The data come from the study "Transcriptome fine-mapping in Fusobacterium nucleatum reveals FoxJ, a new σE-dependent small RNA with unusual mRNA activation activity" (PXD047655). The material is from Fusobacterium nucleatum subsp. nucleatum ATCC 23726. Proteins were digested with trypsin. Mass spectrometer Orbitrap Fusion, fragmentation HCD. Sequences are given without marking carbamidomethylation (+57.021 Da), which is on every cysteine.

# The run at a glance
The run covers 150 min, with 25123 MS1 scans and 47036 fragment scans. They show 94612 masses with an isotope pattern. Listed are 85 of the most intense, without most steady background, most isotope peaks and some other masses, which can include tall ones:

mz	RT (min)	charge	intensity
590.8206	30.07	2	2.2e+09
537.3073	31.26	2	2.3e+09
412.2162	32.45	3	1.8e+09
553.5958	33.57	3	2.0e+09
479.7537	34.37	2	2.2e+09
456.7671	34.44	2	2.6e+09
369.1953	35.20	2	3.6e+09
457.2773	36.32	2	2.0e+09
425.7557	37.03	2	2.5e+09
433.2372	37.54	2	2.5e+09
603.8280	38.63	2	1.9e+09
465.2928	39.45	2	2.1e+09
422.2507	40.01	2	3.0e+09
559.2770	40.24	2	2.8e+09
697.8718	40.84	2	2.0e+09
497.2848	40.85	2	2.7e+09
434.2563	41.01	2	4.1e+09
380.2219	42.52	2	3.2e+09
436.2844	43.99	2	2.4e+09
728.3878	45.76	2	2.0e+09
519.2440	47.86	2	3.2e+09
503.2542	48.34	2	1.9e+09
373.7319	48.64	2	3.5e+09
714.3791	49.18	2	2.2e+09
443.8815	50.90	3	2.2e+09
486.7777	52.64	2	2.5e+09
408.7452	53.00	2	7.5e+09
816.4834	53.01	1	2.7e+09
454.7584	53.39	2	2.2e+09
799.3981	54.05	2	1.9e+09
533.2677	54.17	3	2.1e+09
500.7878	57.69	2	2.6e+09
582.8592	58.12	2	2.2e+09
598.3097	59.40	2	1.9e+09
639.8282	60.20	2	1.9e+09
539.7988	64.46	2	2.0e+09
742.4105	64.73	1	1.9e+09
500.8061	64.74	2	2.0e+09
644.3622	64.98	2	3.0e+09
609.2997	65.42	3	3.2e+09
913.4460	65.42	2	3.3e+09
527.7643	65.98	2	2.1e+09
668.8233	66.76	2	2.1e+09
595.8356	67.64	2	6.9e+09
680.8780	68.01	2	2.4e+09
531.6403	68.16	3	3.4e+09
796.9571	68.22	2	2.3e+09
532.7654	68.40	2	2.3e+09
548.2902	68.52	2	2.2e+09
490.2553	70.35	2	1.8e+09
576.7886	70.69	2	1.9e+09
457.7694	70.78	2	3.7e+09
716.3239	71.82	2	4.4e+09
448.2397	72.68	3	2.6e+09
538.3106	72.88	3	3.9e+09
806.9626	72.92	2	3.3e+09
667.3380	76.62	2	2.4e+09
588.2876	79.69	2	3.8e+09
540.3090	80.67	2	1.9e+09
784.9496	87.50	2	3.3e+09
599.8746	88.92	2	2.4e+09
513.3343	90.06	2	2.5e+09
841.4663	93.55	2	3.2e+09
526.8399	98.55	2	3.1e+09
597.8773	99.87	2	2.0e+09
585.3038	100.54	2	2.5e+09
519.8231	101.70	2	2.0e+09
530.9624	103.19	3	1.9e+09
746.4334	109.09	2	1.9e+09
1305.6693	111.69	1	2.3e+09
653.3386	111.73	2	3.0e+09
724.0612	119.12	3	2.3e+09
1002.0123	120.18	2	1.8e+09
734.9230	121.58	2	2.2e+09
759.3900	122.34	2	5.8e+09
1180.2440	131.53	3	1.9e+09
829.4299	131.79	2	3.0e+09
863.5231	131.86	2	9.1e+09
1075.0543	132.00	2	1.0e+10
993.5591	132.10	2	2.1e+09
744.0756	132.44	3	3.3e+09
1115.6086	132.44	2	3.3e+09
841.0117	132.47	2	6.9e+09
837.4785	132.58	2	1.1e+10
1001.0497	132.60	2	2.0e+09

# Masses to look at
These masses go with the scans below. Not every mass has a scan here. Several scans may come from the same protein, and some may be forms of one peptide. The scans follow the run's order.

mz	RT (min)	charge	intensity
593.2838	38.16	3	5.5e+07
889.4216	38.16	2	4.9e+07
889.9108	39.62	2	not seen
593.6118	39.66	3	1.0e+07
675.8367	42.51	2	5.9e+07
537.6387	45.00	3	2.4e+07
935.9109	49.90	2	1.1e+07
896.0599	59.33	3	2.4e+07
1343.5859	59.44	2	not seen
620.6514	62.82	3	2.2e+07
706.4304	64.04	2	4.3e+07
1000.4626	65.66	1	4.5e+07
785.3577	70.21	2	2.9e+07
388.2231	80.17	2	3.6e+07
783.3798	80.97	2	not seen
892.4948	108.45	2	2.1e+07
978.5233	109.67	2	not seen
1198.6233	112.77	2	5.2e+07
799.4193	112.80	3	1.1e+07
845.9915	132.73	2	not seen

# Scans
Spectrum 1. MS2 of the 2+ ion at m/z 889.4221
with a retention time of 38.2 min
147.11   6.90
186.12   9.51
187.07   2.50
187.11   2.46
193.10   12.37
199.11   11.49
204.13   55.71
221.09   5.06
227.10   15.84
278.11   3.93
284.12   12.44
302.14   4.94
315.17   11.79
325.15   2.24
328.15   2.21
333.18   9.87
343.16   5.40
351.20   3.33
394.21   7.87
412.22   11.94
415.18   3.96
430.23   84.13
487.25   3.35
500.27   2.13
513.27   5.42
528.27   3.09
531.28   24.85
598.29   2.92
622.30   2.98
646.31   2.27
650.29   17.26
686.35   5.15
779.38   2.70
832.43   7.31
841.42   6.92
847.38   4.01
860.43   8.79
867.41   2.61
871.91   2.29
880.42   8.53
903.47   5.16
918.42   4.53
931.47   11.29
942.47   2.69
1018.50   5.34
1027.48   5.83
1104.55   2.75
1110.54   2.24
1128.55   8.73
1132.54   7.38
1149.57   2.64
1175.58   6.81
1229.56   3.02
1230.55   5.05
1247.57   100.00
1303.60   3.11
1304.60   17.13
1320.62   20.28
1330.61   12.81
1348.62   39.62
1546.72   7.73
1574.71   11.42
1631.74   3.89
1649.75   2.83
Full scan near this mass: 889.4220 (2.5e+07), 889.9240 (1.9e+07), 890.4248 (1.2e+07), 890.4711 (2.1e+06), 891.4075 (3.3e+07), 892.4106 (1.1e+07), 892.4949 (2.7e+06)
Plausible peptides: {"GYGESRPIASNDTPEGK": "very high, 99%"}
Protein: OmpA family protein (HMPREF0397_0908, D5RCH3)
Labelled peaks:
147.11  y(1)
204.13  y(2)
333.18  y(3)
430.23  y(4)
531.28  y(5)
646.31  y(6)
847.38  y(8)
918.42  y(9)
1128.55  y(11)
686.35  y(13)^2+
779.38  y(15)^2+
221.09  b(2)
278.11  b(3)
650.29  b(6)
860.43  b(8)
931.47  b(9)
1018.50  b(10)
1132.54  b(11)
1247.57  b(12)
1348.62  b(13)
1574.71  b(15)
1631.74  b(16)
186.12  y(2)-H2O
187.11  y(2)-NH3
315.17  y(3)-H2O
412.22  y(4)-H2O
513.27  y(5)-H2O
1229.56  b(12)-H2O
1230.55  b(12)-NH3
1330.61  b(13)-H2O
193.10  a(2)
622.30  a(6)
832.43  a(8)
903.47  a(9)
1104.55  a(11)
1320.62  a(13)
1546.72  a(15)
880.42  p-H2O^2+
187.07  internal GE
199.11  internal TP
227.10  internal PE
284.12  internal PEG
328.15  internal TPE
598.29  internal PIASND

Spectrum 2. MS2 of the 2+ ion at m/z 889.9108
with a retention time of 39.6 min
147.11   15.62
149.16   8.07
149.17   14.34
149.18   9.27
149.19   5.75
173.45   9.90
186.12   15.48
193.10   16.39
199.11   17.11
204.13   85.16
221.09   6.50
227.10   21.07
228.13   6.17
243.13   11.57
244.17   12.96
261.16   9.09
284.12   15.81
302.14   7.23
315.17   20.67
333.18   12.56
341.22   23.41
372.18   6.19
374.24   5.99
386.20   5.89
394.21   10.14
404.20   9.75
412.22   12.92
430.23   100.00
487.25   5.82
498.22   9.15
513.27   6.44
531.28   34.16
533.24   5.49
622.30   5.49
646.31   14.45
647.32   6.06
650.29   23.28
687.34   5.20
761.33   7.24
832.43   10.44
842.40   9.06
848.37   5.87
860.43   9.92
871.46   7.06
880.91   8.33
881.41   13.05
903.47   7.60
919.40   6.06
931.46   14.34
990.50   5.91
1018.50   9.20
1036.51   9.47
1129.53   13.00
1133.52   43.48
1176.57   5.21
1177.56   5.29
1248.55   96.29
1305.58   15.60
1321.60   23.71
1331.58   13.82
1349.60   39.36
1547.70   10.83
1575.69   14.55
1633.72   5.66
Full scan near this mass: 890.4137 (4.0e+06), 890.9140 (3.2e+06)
Compared with scan 1, the neutral mass is about 0.98 Da heavier. The peaks in common include scan 1's b(9), b(10), y(1), y(2), y(3), y(4), y(5) and y(6). Shifted by that mass: that scan's b(11) to 1133.52, b(12) to 1248.55, b(13) to 1349.60, b(15) to 1575.69, y(8) to 848.37.
Plausible peptides: {"GYGESRPIASN[+0.9840]DTPEGK": "very high, 99%"}
Protein: OmpA family protein (HMPREF0397_0908, D5RCH3)
Labelled peaks:
147.11  y(1)
204.13  y(2)
333.18  y(3)
430.23  y(4)
531.28  y(5)
646.31  y(6)
761.33  y(7)
848.37  y(8)
919.40  y(9)
1129.53  y(11)
221.09  b(2)
650.29  b(6)
860.43  b(8)
931.46  b(9)
1018.50  b(10)
1133.52  b(11)
1248.55  b(12)
1349.60  b(13)
1575.69  b(15)
186.12  y(2)-H2O
315.17  y(3)-H2O
412.22  y(4)-H2O
513.27  y(5)-H2O
1331.58  b(13)-H2O
193.10  a(2)
622.30  a(6)
832.43  a(8)
903.47  a(9)
990.50  a(10)
1321.60  a(13)
1547.70  a(15)
880.91  p-H2O^2+
199.11  internal TP
227.10  internal PE
284.12  internal PEG
881.41  p-H2O^2+ 13C

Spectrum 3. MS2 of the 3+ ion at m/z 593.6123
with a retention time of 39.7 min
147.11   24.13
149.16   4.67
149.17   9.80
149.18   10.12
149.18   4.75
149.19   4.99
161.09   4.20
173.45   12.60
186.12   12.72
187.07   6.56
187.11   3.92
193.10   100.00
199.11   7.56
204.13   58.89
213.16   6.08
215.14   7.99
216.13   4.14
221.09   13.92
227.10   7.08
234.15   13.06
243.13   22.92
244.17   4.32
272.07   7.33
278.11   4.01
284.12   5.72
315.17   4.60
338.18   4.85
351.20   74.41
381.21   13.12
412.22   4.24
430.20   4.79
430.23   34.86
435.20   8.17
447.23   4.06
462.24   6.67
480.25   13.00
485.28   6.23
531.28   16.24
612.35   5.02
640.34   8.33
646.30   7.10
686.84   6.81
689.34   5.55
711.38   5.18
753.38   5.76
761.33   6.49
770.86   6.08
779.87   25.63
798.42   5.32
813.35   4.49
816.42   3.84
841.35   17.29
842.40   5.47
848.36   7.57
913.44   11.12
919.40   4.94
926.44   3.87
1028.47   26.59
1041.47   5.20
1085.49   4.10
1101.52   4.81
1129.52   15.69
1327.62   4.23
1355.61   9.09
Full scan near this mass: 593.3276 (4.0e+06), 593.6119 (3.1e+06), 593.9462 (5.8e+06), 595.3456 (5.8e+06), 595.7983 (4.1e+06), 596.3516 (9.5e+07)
Same neutral mass as scan 2, at another charge and at about the same time. The peaks in common include that scan's y(1), y(2), y(4), y(5), y(6), y(7), y(8) and y(9).
Plausible peptides: {"GYGESRPIASN[+0.9840]DTPEGK": "very high, 99%"}
Protein: OmpA family protein (HMPREF0397_0908, D5RCH3)
Labelled peaks:
147.11  y(1)
204.13  y(2)
430.23  y(4)
531.28  y(5)
646.30  y(6)
761.33  y(7)
848.36  y(8)
919.40  y(9)
686.84  y(13)^2+
779.87  y(15)^2+
221.09  b(2)
278.11  b(3)
186.12  y(2)-H2O
187.11  y(2)-NH3
315.17  y(3)-H2O
412.22  y(4)-H2O
770.86  y(15)-H2O^2+
193.10  a(2)
187.07  internal GE
199.11  internal TP
227.10  internal PE
284.12  internal PEG
430.20  internal GESR

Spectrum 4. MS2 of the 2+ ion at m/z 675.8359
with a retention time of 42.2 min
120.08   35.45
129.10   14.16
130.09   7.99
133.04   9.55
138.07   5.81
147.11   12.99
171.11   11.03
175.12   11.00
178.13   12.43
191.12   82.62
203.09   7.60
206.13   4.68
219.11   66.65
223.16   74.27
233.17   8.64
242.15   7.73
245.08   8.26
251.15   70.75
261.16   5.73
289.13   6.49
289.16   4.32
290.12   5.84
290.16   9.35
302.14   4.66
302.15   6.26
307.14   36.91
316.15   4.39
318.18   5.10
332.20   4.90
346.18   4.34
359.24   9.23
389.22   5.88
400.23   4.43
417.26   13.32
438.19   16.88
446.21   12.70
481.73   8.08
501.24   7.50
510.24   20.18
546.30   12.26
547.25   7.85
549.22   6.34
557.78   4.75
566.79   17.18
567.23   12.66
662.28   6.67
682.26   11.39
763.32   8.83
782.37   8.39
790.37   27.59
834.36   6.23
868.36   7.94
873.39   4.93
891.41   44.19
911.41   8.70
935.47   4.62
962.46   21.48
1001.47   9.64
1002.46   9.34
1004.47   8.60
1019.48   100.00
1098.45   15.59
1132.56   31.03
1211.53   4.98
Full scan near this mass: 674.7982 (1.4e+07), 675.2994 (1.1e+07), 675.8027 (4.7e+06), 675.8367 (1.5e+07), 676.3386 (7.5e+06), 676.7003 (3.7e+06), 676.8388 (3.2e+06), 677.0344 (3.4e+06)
Plausible peptides: {"AFLGATDEENRK": "very high, 99%"}
Protein: Uncharacterized protein (HMPREF0397_1323, D5RDN8)
Labelled peaks:
147.11  y(1)
417.26  y(3)
546.30  y(4)
790.37  y(6)
891.41  y(7)
446.21  y(7)^2+
962.46  y(8)
481.73  y(8)^2+
1019.48  y(9)
510.24  y(9)^2+
1132.56  y(10)
566.79  y(10)^2+
219.11  b(2)
332.20  b(3)
389.22  b(4)
129.10  y(1)-H2O
130.09  y(1)-NH3
400.23  y(3)-NH3
1001.47  y(9)-H2O
1002.46  y(9)-NH3
501.24  y(9)-H2O^2+
557.78  y(10)-H2O^2+
191.12  a(2)
171.11  internal LG
233.17  internal FL-CO
242.15  internal LGA
245.08  internal DE
261.16  internal FL
318.18  internal FLG
120.08  Imm-F
Looks chimeric with: HLTESVDEMCK/2 at m/z 674.80, with b(2) 251.15, y(2) 307.14, y(3) 438.19, y(4) 567.23, y(5) 682.26, b(7) 782.37, y(7) 868.36, b(8) 911.41, y(9) 1098.45, y(10) 1211.53

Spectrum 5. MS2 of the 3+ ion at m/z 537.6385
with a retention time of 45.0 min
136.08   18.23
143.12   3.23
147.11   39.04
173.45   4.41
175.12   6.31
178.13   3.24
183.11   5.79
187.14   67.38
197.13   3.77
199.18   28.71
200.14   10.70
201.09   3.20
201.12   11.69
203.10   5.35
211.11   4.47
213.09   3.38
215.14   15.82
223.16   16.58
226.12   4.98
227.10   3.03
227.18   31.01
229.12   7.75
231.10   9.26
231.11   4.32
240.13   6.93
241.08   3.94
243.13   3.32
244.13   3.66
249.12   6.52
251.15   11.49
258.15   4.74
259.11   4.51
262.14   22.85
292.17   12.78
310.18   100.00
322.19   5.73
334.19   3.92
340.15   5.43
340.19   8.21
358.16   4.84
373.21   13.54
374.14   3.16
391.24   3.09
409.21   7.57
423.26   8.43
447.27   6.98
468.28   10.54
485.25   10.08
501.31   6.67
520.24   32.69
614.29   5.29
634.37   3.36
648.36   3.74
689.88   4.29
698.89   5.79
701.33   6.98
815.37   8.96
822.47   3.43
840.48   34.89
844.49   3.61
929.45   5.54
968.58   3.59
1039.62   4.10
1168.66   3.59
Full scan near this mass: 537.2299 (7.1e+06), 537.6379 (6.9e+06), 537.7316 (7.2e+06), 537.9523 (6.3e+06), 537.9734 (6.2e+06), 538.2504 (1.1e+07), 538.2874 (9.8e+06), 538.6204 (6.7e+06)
Plausible peptides: {"TIEVEAKPLEKPEK": "very high, 99%"}
Protein: OmpA family protein (HMPREF0397_0908, D5RCH3)
Labelled peaks:
147.11  y(1)
373.21  y(3)
501.31  y(4)
840.48  y(7)
968.58  y(8)
1039.62  y(9)
1168.66  y(10)
634.37  y(11)^2+
698.89  y(12)^2+
215.14  b(2)
258.15  y(2)-H2O
822.47  y(7)-H2O
689.88  y(12)-H2O^2+
197.13  b(2)-H2O
187.14  a(2)
340.15  internal EVE-H2O
340.19  internal PLE
358.16  internal EVE
468.28  internal KPLE

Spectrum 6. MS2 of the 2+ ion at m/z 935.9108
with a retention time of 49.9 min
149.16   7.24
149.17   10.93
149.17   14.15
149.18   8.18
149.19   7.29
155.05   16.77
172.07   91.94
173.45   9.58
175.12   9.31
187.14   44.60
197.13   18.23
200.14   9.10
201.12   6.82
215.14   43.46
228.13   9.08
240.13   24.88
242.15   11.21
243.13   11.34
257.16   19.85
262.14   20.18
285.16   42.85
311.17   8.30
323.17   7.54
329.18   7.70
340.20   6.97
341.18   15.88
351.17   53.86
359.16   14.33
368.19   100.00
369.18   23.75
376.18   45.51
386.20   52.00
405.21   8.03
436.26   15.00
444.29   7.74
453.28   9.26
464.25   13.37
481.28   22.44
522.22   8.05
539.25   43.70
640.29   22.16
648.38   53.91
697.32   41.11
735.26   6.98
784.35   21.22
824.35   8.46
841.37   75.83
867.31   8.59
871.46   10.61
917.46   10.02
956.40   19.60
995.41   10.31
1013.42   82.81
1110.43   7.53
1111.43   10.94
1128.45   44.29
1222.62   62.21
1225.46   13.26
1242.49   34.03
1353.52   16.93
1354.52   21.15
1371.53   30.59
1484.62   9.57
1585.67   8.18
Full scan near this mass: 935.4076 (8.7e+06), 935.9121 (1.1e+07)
Plausible peptides: {"GNITIENN[+0.9840]GDGSGTYNDK at M+1": "high, 90%"}
Protein: OmpA family protein (HMPREF0397_0908, D5RCH3)
Labelled peaks:
262.14  y(2)
376.18  y(3)
539.25  y(4)
640.29  y(5)
697.32  y(6)
784.35  y(7)
841.37  y(8)
956.40  y(9)
1013.42  y(10)
1128.45  y(11)
1242.49  y(12)
1371.53  y(13)
1484.62  y(14)
1585.67  y(15)
172.07  b(2)
285.16  b(3)
386.20  b(4)
359.16  y(3)-NH3
522.22  y(4)-NH3
824.35  y(8)-NH3
995.41  y(10)-H2O
1110.43  y(11)-H2O
1111.43  y(11)-NH3
1225.46  y(12)-NH3
1353.52  y(13)-H2O
1354.52  y(13)-NH3
155.05  b(2)-NH3
368.19  b(4)-H2O
369.18  b(4)-NH3
481.28  b(5)-H2O
257.16  a(3)
187.14  internal IT-CO
197.13  internal IT-H2O
200.14  internal NI-CO
215.14  internal IT
228.13  internal NI
243.13  internal IE
311.17  internal NIT-H2O
329.18  internal NIT

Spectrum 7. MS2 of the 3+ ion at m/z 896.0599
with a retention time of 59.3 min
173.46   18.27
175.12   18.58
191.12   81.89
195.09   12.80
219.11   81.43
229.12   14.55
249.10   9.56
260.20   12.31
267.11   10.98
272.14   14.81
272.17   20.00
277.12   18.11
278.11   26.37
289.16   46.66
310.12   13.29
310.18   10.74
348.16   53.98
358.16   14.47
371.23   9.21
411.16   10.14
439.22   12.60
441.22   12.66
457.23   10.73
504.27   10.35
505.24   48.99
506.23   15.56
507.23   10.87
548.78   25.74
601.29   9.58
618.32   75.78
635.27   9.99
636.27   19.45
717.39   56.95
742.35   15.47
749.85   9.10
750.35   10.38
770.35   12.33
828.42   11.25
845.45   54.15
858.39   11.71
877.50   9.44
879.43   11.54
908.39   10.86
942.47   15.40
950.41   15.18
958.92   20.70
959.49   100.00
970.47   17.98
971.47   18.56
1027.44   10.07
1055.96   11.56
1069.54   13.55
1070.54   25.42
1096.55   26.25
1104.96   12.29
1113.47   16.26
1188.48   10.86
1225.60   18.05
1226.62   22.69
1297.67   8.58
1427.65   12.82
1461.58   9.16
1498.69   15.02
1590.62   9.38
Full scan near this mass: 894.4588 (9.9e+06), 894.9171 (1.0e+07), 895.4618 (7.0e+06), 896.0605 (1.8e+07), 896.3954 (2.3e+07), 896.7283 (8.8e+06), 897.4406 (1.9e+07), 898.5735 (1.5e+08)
Plausible peptides: {"AFEIDGHTDSDASDEHNQVLSENR": "very high, 99%"}
Protein: OmpA family protein (HMPREF0397_0908, D5RCH3)
Labelled peaks:
175.12  y(1)
289.16  y(2)
505.24  y(4)
618.32  y(5)
717.39  y(6)
845.45  y(7)
959.49  y(8)
1096.55  y(9)
548.78  y(9)^2+
1225.60  y(10)
1427.65  y(12)
1498.69  y(13)
749.85  y(13)^2+
908.39  y(16)^2+
958.92  y(17)^2+
1027.44  y(18)^2+
1055.96  y(19)^2+
1113.47  y(20)^2+
219.11  b(2)
348.16  b(3)
770.35  b(7)
1188.48  b(11)
1461.58  b(14)
1590.62  b(15)
272.14  y(2)-NH3
601.29  y(5)-NH3
828.42  y(7)-NH3
942.47  y(8)-NH3
950.41  y(17)-NH3^2+
1104.96  y(20)-NH3^2+
191.12  a(2)
742.35  a(7)
195.09  internal GH
229.12  internal ID
249.10  internal EH-H2O
267.11  internal EH
277.12  internal FE
310.12  internal DGH
358.16  internal EID
411.16  internal DGHT
750.35  y(13)^2+ 13C
1226.62  y(10) 13C

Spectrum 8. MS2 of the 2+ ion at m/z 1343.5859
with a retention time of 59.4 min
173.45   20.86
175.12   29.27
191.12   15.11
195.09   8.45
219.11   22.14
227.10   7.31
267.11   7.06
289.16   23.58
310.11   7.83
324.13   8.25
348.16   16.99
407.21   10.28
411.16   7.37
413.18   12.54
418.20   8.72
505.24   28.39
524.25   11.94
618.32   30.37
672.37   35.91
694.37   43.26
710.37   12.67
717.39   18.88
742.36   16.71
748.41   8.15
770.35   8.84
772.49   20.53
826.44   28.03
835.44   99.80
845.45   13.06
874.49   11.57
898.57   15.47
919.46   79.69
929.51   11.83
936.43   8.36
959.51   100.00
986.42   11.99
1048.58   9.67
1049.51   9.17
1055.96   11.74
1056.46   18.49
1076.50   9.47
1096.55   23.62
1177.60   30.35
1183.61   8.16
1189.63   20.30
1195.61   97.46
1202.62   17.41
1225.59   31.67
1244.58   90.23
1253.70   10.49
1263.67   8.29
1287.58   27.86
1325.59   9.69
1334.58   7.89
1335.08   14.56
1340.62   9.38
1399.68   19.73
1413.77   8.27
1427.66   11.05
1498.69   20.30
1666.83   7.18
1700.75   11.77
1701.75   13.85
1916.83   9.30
The same neutral mass as scan 7, at another charge and at about the same time. The peaks in common include scan 7's y(5), y(6), y(7), y(9), y(10), y(12), y(13) and y(19)^2+.
Plausible peptides: {"AFEIDGHTDSDASDEHNQVLSENR": "very high, 99%"}
Protein: OmpA family protein (HMPREF0397_0908, D5RCH3)
Labelled peaks:
175.12  y(1)
289.16  y(2)
418.20  y(3)
505.24  y(4)
618.32  y(5)
717.39  y(6)
845.45  y(7)
1096.55  y(9)
1225.59  y(10)
1340.62  y(11)
1427.66  y(12)
1498.69  y(13)
1700.75  y(15)
1916.83  y(17)
1055.96  y(19)^2+
219.11  b(2)
348.16  b(3)
770.35  b(7)
986.42  b(9)
191.12  a(2)
742.36  a(7)
1334.58  p-H2O^2+
1335.08  p-NH3^2+
310.11  internal DGH
411.16  internal DGHT
1056.46  y(19)^2+ 13C
1701.75  y(15) 13C

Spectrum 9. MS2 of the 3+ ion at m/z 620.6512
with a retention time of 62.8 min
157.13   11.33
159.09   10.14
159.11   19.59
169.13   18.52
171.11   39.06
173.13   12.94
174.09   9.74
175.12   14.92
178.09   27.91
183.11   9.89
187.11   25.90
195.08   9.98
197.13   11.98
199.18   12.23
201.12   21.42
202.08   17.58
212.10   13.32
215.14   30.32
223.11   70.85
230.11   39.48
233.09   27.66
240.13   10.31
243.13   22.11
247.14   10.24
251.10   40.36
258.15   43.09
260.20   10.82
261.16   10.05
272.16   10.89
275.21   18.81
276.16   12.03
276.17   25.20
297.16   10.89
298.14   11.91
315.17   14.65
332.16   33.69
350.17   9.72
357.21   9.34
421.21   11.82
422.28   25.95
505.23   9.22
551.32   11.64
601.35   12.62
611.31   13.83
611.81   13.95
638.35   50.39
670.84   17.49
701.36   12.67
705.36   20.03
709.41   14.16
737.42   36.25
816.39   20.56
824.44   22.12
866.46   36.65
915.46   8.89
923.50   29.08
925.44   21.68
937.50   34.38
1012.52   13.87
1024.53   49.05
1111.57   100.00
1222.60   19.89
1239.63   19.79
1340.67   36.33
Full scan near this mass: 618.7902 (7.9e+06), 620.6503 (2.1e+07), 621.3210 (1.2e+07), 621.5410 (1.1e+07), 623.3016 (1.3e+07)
Plausible peptides: {"YSVAVTQSSAEVSEFKK": "very high, 99%"}
Protein: Uncharacterized protein (HMPREF0397_1323, D5RDN8)
Labelled peaks:
275.21  y(2)
422.28  y(3)
551.32  y(4)
638.35  y(5)
737.42  y(6)
866.46  y(7)
937.50  y(8)
1024.53  y(9)
1111.57  y(10)
1239.63  y(11)
1340.67  y(12)
670.84  y(12)^2+
251.10  b(2)
350.17  b(3)
421.21  b(4)
1222.60  b(12)
611.31  y(11)-H2O^2+
611.81  y(11)-NH3^2+
233.09  b(2)-H2O
332.16  b(3)-H2O
223.11  a(2)
159.11  internal SV-CO
171.11  internal VA
173.13  internal VT-CO
183.11  internal VT-H2O
187.11  internal SV
201.12  internal VT
212.10  internal TQ-H2O
230.11  internal TQ
240.13  internal SVA-H2O
258.15  internal SVA
272.16  internal AVT
276.17  internal FK
357.21  internal SVAV

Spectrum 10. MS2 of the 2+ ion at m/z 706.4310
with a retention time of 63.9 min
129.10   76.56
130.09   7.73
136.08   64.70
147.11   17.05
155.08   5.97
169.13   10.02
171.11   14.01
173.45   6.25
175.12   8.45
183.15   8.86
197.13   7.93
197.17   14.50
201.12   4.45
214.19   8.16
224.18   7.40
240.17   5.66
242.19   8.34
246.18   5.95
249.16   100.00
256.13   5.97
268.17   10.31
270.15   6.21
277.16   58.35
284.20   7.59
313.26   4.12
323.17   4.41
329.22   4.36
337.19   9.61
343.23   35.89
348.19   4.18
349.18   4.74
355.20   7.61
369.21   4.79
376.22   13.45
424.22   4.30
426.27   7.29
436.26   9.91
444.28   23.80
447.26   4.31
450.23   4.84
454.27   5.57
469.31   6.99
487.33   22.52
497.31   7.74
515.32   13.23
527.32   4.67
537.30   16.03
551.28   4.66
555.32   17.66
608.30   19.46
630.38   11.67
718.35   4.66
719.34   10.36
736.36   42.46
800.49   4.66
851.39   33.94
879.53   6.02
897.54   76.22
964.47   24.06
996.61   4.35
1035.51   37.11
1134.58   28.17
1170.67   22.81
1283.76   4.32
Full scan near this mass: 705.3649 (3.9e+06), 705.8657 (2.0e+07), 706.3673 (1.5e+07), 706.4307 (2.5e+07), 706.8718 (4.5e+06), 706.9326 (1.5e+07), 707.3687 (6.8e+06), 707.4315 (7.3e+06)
Plausible peptides: {"KISSVPGISVTPVK": "very high, 99%"}
Protein: OmpA family protein (HMPREF0397_0908, D5RCH3)
Labelled peaks:
147.11  y(1)
246.18  y(2)
343.23  y(3)
444.28  y(4)
630.38  y(6)
800.49  y(8)
897.54  y(9)
996.61  y(10)
1170.67  y(12)
1283.76  y(13)
242.19  b(2)
329.22  b(3)
515.32  b(5)
129.10  y(1)-H2O
130.09  y(1)-NH3
426.27  y(4)-H2O
879.53  y(9)-H2O
224.18  b(2)-H2O
497.31  b(5)-H2O
214.19  a(2)
487.33  a(5)
268.17  internal PGI
355.20  internal PGIS
454.27  internal PGISV
555.32  internal PGISVT
Looks chimeric with: YIVALDQGTTSSR/2 at m/z 705.87, with y(1) 175.12, b(2) 277.16, y(3) 349.18, b(3) 376.22, b(4) 447.26, y(4) 450.23, y(5) 551.28, y(6) 608.30, y(7) 736.36, y(8) 851.39, y(9) 964.47, y(10) 1035.51, y(11) 1134.58

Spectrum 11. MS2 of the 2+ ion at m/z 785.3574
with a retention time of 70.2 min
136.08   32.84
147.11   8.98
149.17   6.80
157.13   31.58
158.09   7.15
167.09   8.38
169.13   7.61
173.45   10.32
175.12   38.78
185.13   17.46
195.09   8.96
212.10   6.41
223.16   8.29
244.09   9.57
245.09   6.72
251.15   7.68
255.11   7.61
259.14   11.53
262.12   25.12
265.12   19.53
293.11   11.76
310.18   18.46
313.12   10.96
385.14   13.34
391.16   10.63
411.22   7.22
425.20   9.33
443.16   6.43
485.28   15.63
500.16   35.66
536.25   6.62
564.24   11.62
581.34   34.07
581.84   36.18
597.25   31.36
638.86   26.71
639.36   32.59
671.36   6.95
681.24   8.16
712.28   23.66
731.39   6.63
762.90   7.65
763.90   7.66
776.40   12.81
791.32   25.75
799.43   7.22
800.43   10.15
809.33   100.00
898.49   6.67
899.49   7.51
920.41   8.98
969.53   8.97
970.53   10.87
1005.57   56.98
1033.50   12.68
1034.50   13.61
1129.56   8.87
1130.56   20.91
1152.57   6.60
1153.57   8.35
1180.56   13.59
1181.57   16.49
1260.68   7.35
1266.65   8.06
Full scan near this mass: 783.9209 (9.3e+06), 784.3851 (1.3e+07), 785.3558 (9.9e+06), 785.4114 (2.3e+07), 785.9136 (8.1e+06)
Plausible peptides: {"AIFNESVPN[+0.9840]GDDYK": "very high, 99%"}
Protein: Uncharacterized protein (HMPREF0397_1323, D5RDN8)
Labelled peaks:
147.11  y(1)
310.18  y(2)
425.20  y(3)
597.25  y(5)
712.28  y(6)
809.33  y(7)
185.13  b(2)
791.32  y(7)-H2O
157.13  a(2)
385.14  internal PN[+0.9840]GD
391.16  internal FNE
500.16  internal PN[+0.9840]GDD
136.08  Imm-Y

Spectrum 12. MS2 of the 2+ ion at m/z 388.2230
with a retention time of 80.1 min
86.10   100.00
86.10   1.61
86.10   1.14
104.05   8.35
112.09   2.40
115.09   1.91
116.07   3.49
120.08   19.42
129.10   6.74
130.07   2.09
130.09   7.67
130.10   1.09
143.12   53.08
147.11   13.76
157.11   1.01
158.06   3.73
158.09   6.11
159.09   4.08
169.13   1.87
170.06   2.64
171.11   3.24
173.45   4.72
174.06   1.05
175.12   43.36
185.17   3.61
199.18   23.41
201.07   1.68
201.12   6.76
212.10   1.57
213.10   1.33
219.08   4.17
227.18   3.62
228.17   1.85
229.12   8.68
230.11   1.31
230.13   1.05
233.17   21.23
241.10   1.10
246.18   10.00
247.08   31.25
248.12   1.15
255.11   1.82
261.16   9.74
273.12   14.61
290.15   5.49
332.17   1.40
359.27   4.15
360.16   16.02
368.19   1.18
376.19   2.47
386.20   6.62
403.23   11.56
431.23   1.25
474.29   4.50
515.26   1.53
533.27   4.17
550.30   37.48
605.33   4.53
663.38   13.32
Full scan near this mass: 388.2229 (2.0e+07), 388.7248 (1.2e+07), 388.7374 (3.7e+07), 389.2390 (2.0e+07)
Plausible peptides: {"GLMDLVK": "high, 85%"}
Protein: Uncharacterized protein (HMPREF0397_1323, D5RDN8)
Labelled peaks:
147.11  y(1)
246.18  y(2)
359.27  y(3)
474.29  y(4)
605.33  y(5)
171.11  b(2)
129.10  y(1)-H2O
130.09  y(1)-NH3
228.17  y(2)-H2O
143.12  a(2)
360.16  internal LMD
86.10  Imm-L/I
104.05  Imm-M

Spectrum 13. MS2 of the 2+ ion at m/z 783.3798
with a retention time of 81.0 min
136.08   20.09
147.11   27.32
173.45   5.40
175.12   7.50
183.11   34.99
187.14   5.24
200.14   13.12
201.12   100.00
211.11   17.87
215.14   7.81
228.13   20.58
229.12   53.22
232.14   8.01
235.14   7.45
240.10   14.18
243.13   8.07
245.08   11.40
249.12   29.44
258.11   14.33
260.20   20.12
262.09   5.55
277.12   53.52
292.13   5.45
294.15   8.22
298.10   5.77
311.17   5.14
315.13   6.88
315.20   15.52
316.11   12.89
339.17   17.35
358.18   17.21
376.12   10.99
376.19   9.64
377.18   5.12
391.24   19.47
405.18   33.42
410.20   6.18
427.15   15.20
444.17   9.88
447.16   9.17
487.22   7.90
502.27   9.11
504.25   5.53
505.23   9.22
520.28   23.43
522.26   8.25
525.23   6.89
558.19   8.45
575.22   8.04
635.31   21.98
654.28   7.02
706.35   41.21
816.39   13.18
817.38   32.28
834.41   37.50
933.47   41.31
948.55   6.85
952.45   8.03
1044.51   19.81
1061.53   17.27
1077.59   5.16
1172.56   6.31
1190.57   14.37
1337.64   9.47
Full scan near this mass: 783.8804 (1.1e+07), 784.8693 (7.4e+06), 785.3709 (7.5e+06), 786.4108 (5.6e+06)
Plausible peptides: {"EVFEQVQADEMLK": "very high, 99%"}
Protein: Uncharacterized protein (HMPREF0397_0243, D5RAK8)
Labelled peaks:
147.11  y(1)
260.20  y(2)
391.24  y(3)
520.28  y(4)
635.31  y(5)
706.35  y(6)
834.41  y(7)
933.47  y(8)
1061.53  y(9)
1190.57  y(10)
1337.64  y(11)
229.12  b(2)
376.19  b(3)
505.23  b(4)
502.27  y(4)-H2O
816.39  y(7)-H2O
817.38  y(7)-NH3
1044.51  y(9)-NH3
522.26  y(9)-H2O^2+
1172.56  y(10)-H2O
211.11  b(2)-H2O
358.18  b(3)-H2O
487.22  b(4)-H2O
201.12  a(2)
200.14  internal QV-CO
228.13  internal QV
240.10  internal EQ-H2O
245.08  internal DE
249.12  internal FE-CO
258.11  internal EQ
277.12  internal FE
298.10  internal ADE-H2O
315.13  internal QAD
316.11  internal ADE
376.12  internal DEM
405.18  internal FEQ
444.17  internal QADE
447.16  internal ADEM
504.25  internal VFEQ

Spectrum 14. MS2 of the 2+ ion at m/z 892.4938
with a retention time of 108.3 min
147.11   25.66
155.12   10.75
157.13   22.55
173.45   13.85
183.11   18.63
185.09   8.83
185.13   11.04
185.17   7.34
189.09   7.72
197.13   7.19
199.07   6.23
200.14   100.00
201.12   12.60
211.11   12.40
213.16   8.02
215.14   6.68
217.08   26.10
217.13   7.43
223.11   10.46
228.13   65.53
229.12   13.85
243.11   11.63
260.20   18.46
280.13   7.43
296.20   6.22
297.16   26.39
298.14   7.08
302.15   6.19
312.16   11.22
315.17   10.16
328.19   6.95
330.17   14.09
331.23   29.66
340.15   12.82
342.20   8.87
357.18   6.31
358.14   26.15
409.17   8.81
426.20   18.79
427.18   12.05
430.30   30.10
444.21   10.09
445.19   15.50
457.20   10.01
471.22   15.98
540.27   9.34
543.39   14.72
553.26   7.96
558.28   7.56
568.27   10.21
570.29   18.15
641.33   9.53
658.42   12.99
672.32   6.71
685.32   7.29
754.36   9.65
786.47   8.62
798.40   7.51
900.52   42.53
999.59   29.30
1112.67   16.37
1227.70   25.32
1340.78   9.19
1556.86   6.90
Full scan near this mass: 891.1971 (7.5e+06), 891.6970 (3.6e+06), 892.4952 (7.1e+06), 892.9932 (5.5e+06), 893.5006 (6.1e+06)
Plausible peptides: {"NLSELDLVNQDIVALK": "very high, 99%"}
Protein: Uncharacterized protein (HMPREF0397_0243, D5RAK8)
Labelled peaks:
147.11  y(1)
260.20  y(2)
331.23  y(3)
430.30  y(4)
543.39  y(5)
658.42  y(6)
786.47  y(7)
900.52  y(8)
999.59  y(9)
1112.67  y(10)
1227.70  y(11)
1340.78  y(12)
1556.86  y(14)
228.13  b(2)
315.17  b(3)
444.21  b(4)
672.32  b(6)
211.11  b(2)-NH3
297.16  b(3)-H2O
298.14  b(3)-NH3
426.20  b(4)-H2O
427.18  b(4)-NH3
540.27  b(5)-NH3
200.14  a(2)
157.13  internal AL-CO
183.11  internal LS-H2O
185.13  internal AL
185.17  internal LV-CO
189.09  internal SE-CO
199.07  internal SE-H2O
201.12  internal LS
213.16  internal LV
217.08  internal SE
229.12  internal LD
243.11  internal NQ
312.16  internal LSE-H2O
328.19  internal DLV
330.17  internal LSE
342.20  internal LDL
357.18  internal QDI
358.14  internal NQD
445.19  internal SELD
457.20  internal VNQD
471.22  internal NQDI

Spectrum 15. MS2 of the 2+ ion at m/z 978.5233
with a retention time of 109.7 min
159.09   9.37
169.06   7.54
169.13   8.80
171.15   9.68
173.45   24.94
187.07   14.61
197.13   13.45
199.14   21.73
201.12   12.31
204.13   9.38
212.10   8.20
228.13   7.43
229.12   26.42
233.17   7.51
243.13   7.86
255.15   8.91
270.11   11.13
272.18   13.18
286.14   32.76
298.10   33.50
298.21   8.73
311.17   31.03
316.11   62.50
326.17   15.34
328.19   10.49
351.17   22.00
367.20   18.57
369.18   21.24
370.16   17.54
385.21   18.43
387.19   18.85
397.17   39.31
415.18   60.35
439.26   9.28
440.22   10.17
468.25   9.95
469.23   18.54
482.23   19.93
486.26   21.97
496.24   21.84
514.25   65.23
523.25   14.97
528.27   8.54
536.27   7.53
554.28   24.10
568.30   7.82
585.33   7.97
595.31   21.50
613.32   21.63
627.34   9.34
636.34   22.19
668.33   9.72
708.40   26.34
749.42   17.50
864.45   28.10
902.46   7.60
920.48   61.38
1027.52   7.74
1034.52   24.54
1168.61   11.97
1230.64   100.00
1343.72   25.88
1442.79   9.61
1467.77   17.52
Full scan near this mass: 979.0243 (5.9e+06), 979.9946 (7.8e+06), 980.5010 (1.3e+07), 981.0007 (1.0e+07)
Plausible peptides: {"EGEVVVIPVNPDLLDYGK": "very high, 99%"}
Protein: Uncharacterized protein (HMPREF0397_1323, D5RDN8)
Labelled peaks:
204.13  y(2)
367.20  y(3)
482.23  y(4)
595.31  y(5)
708.40  y(6)
920.48  y(8)
1034.52  y(9)
1230.64  y(11)
1343.72  y(12)
1442.79  y(13)
187.07  b(2)
316.11  b(3)
415.18  b(4)
514.25  b(5)
613.32  b(6)
902.46  y(8)-H2O
169.06  b(2)-H2O
298.10  b(3)-H2O
397.17  b(4)-H2O
496.24  b(5)-H2O
387.19  a(4)
486.26  a(5)
585.33  a(6)
169.13  internal PV-CO
171.15  internal VV-CO
197.13  internal PV
199.14  internal VV
201.12  internal EV-CO
212.10  internal NP
229.12  internal EV
286.14  internal GEV
298.21  internal VVV
311.17  internal PVN
326.17  internal PDL
328.19  internal EVV
385.21  internal GEVV
439.26  internal PDLL
440.22  internal NPDL
523.25  internal PVNPD
554.28  internal PDLLD
636.34  internal PVNPDL

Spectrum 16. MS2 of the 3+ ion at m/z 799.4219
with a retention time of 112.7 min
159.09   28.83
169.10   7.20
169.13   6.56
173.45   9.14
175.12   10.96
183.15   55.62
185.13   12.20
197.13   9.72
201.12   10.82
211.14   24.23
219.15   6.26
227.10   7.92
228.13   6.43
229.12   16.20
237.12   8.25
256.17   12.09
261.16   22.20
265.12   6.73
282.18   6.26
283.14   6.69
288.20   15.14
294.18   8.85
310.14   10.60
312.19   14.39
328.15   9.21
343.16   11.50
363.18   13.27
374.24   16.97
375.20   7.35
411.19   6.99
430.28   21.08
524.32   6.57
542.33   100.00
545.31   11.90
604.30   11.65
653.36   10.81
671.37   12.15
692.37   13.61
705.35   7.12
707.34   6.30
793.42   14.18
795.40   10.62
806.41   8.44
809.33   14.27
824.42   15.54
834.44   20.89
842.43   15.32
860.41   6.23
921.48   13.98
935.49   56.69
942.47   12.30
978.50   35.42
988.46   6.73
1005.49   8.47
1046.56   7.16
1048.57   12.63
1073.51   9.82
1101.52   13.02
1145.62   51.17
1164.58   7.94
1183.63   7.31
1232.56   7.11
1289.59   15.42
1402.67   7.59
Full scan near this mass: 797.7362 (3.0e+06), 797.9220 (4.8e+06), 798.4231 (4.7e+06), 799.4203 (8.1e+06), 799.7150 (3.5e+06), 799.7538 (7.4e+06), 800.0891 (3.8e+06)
Plausible peptides: {"VSNPETTLYFVPITYEPALGGK": "high, 90%"}
Protein: Uncharacterized protein (HMPREF0397_1323, D5RDN8)
Labelled peaks:
261.16  y(3)
374.24  y(4)
542.33  y(6)
671.37  y(7)
834.44  y(8)
935.49  y(9)
1048.57  y(10)
1145.62  y(11)
842.43  b(8)
1005.49  b(9)
653.36  y(7)-H2O
169.10  b(2)-H2O
283.14  b(3)-H2O
824.42  b(8)-H2O
988.46  b(9)-NH3
793.42  p-H2O^3+
228.13  internal LGG
282.18  internal PAL
294.18  internal PIT-H2O
310.14  internal PET-H2O
312.19  internal PIT
328.15  internal PET
604.30  internal PITYE
705.35  internal PETTLY

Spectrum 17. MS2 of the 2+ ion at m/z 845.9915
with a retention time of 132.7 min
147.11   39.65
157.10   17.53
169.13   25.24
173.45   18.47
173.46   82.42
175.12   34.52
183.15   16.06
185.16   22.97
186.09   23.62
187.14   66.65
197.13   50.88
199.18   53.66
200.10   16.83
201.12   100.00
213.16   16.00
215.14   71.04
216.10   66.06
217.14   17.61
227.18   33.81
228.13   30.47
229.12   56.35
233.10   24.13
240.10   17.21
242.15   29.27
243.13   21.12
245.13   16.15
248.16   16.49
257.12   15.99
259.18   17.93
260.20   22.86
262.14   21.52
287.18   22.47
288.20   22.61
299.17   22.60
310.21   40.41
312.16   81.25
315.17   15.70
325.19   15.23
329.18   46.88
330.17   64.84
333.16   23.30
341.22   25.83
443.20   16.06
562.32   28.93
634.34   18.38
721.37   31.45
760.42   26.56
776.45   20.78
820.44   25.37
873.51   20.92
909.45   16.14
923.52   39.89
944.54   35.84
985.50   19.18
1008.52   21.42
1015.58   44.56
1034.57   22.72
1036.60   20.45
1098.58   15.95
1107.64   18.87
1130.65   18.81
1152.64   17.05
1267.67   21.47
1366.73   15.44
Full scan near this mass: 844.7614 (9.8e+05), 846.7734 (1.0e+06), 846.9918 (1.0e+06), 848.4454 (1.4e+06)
Plausible peptides: {"LTLQQAIFTISNLTK": "very high, 99%"}
Protein: Uncharacterized protein (HMPREF0397_0243, D5RAK8)
Labelled peaks:
147.11  y(1)
248.16  y(2)
562.32  y(5)
776.45  y(7)
923.52  y(8)
1036.60  y(9)
1107.64  y(10)
215.14  b(2)
197.13  b(2)-H2O
310.21  b(3)-H2O
187.14  a(2)
315.17  internal ISN
329.18  internal NLT

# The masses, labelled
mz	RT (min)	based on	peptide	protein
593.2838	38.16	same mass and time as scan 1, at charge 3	GYGESRPIASNDTPEGK	OmpA family protein (D5RCH3)
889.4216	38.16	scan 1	GYGESRPIASNDTPEGK	OmpA family protein (D5RCH3)
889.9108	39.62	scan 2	GYGESRPIASN[+0.9840]DTPEGK	OmpA family protein (D5RCH3)
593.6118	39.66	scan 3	GYGESRPIASN[+0.9840]DTPEGK	OmpA family protein (D5RCH3)
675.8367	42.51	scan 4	AFLGATDEENRK	Uncharacterized protein (D5RDN8)
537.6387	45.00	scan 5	TIEVEAKPLEKPEK	OmpA family protein (D5RCH3)
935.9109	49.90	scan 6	GNITIENN[+0.9840]GDGSGTYNDK at M+1	OmpA family protein (D5RCH3)
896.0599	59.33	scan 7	AFEIDGHTDSDASDEHNQVLSENR	OmpA family protein (D5RCH3)
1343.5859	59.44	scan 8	AFEIDGHTDSDASDEHNQVLSENR	OmpA family protein (D5RCH3)
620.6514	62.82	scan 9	YSVAVTQSSAEVSEFKK	Uncharacterized protein (D5RDN8)
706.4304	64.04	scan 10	KISSVPGISVTPVK	OmpA family protein (D5RCH3)
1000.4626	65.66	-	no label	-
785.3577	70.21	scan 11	AIFNESVPN[+0.9840]GDDYK	Uncharacterized protein (D5RDN8)
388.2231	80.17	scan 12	GLMDLVK	Uncharacterized protein (D5RDN8)
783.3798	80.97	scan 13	EVFEQVQADEMLK	Uncharacterized protein (D5RAK8)
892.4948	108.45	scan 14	NLSELDLVNQDIVALK	Uncharacterized protein (D5RAK8)
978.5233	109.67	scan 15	EGEVVVIPVNPDLLDYGK	Uncharacterized protein (D5RDN8)
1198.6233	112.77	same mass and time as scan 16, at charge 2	VSNPETTLYFVPITYEPALGGK	Uncharacterized protein (D5RDN8)
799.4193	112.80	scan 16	VSNPETTLYFVPITYEPALGGK	Uncharacterized protein (D5RDN8)
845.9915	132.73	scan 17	LTLQQAIFTISNLTK	Uncharacterized protein (D5RAK8)

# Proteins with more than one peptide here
- Scans 1, 2, 3, 5, 6, 7, 8 and 10: 5 peptides of OmpA family protein (HMPREF0397_0908, D5RCH3). These scans cover residues 83-96, 212-229, 251-264, 321-344 and 365-381 of its 394 residues.
- Scans 4, 9, 11, 12, 15 and 16: 6 peptides of Uncharacterized protein (HMPREF0397_1323, D5RDN8). These scans cover residues 2-8, 10-21, 28-41, 70-87, 108-129 and 132-148 of its 154 residues.
- Scans 13, 14 and 17: 3 peptides of Uncharacterized protein (HMPREF0397_0243, D5RAK8). These scans cover residues 3-17 and 40-68 of its 166 residues.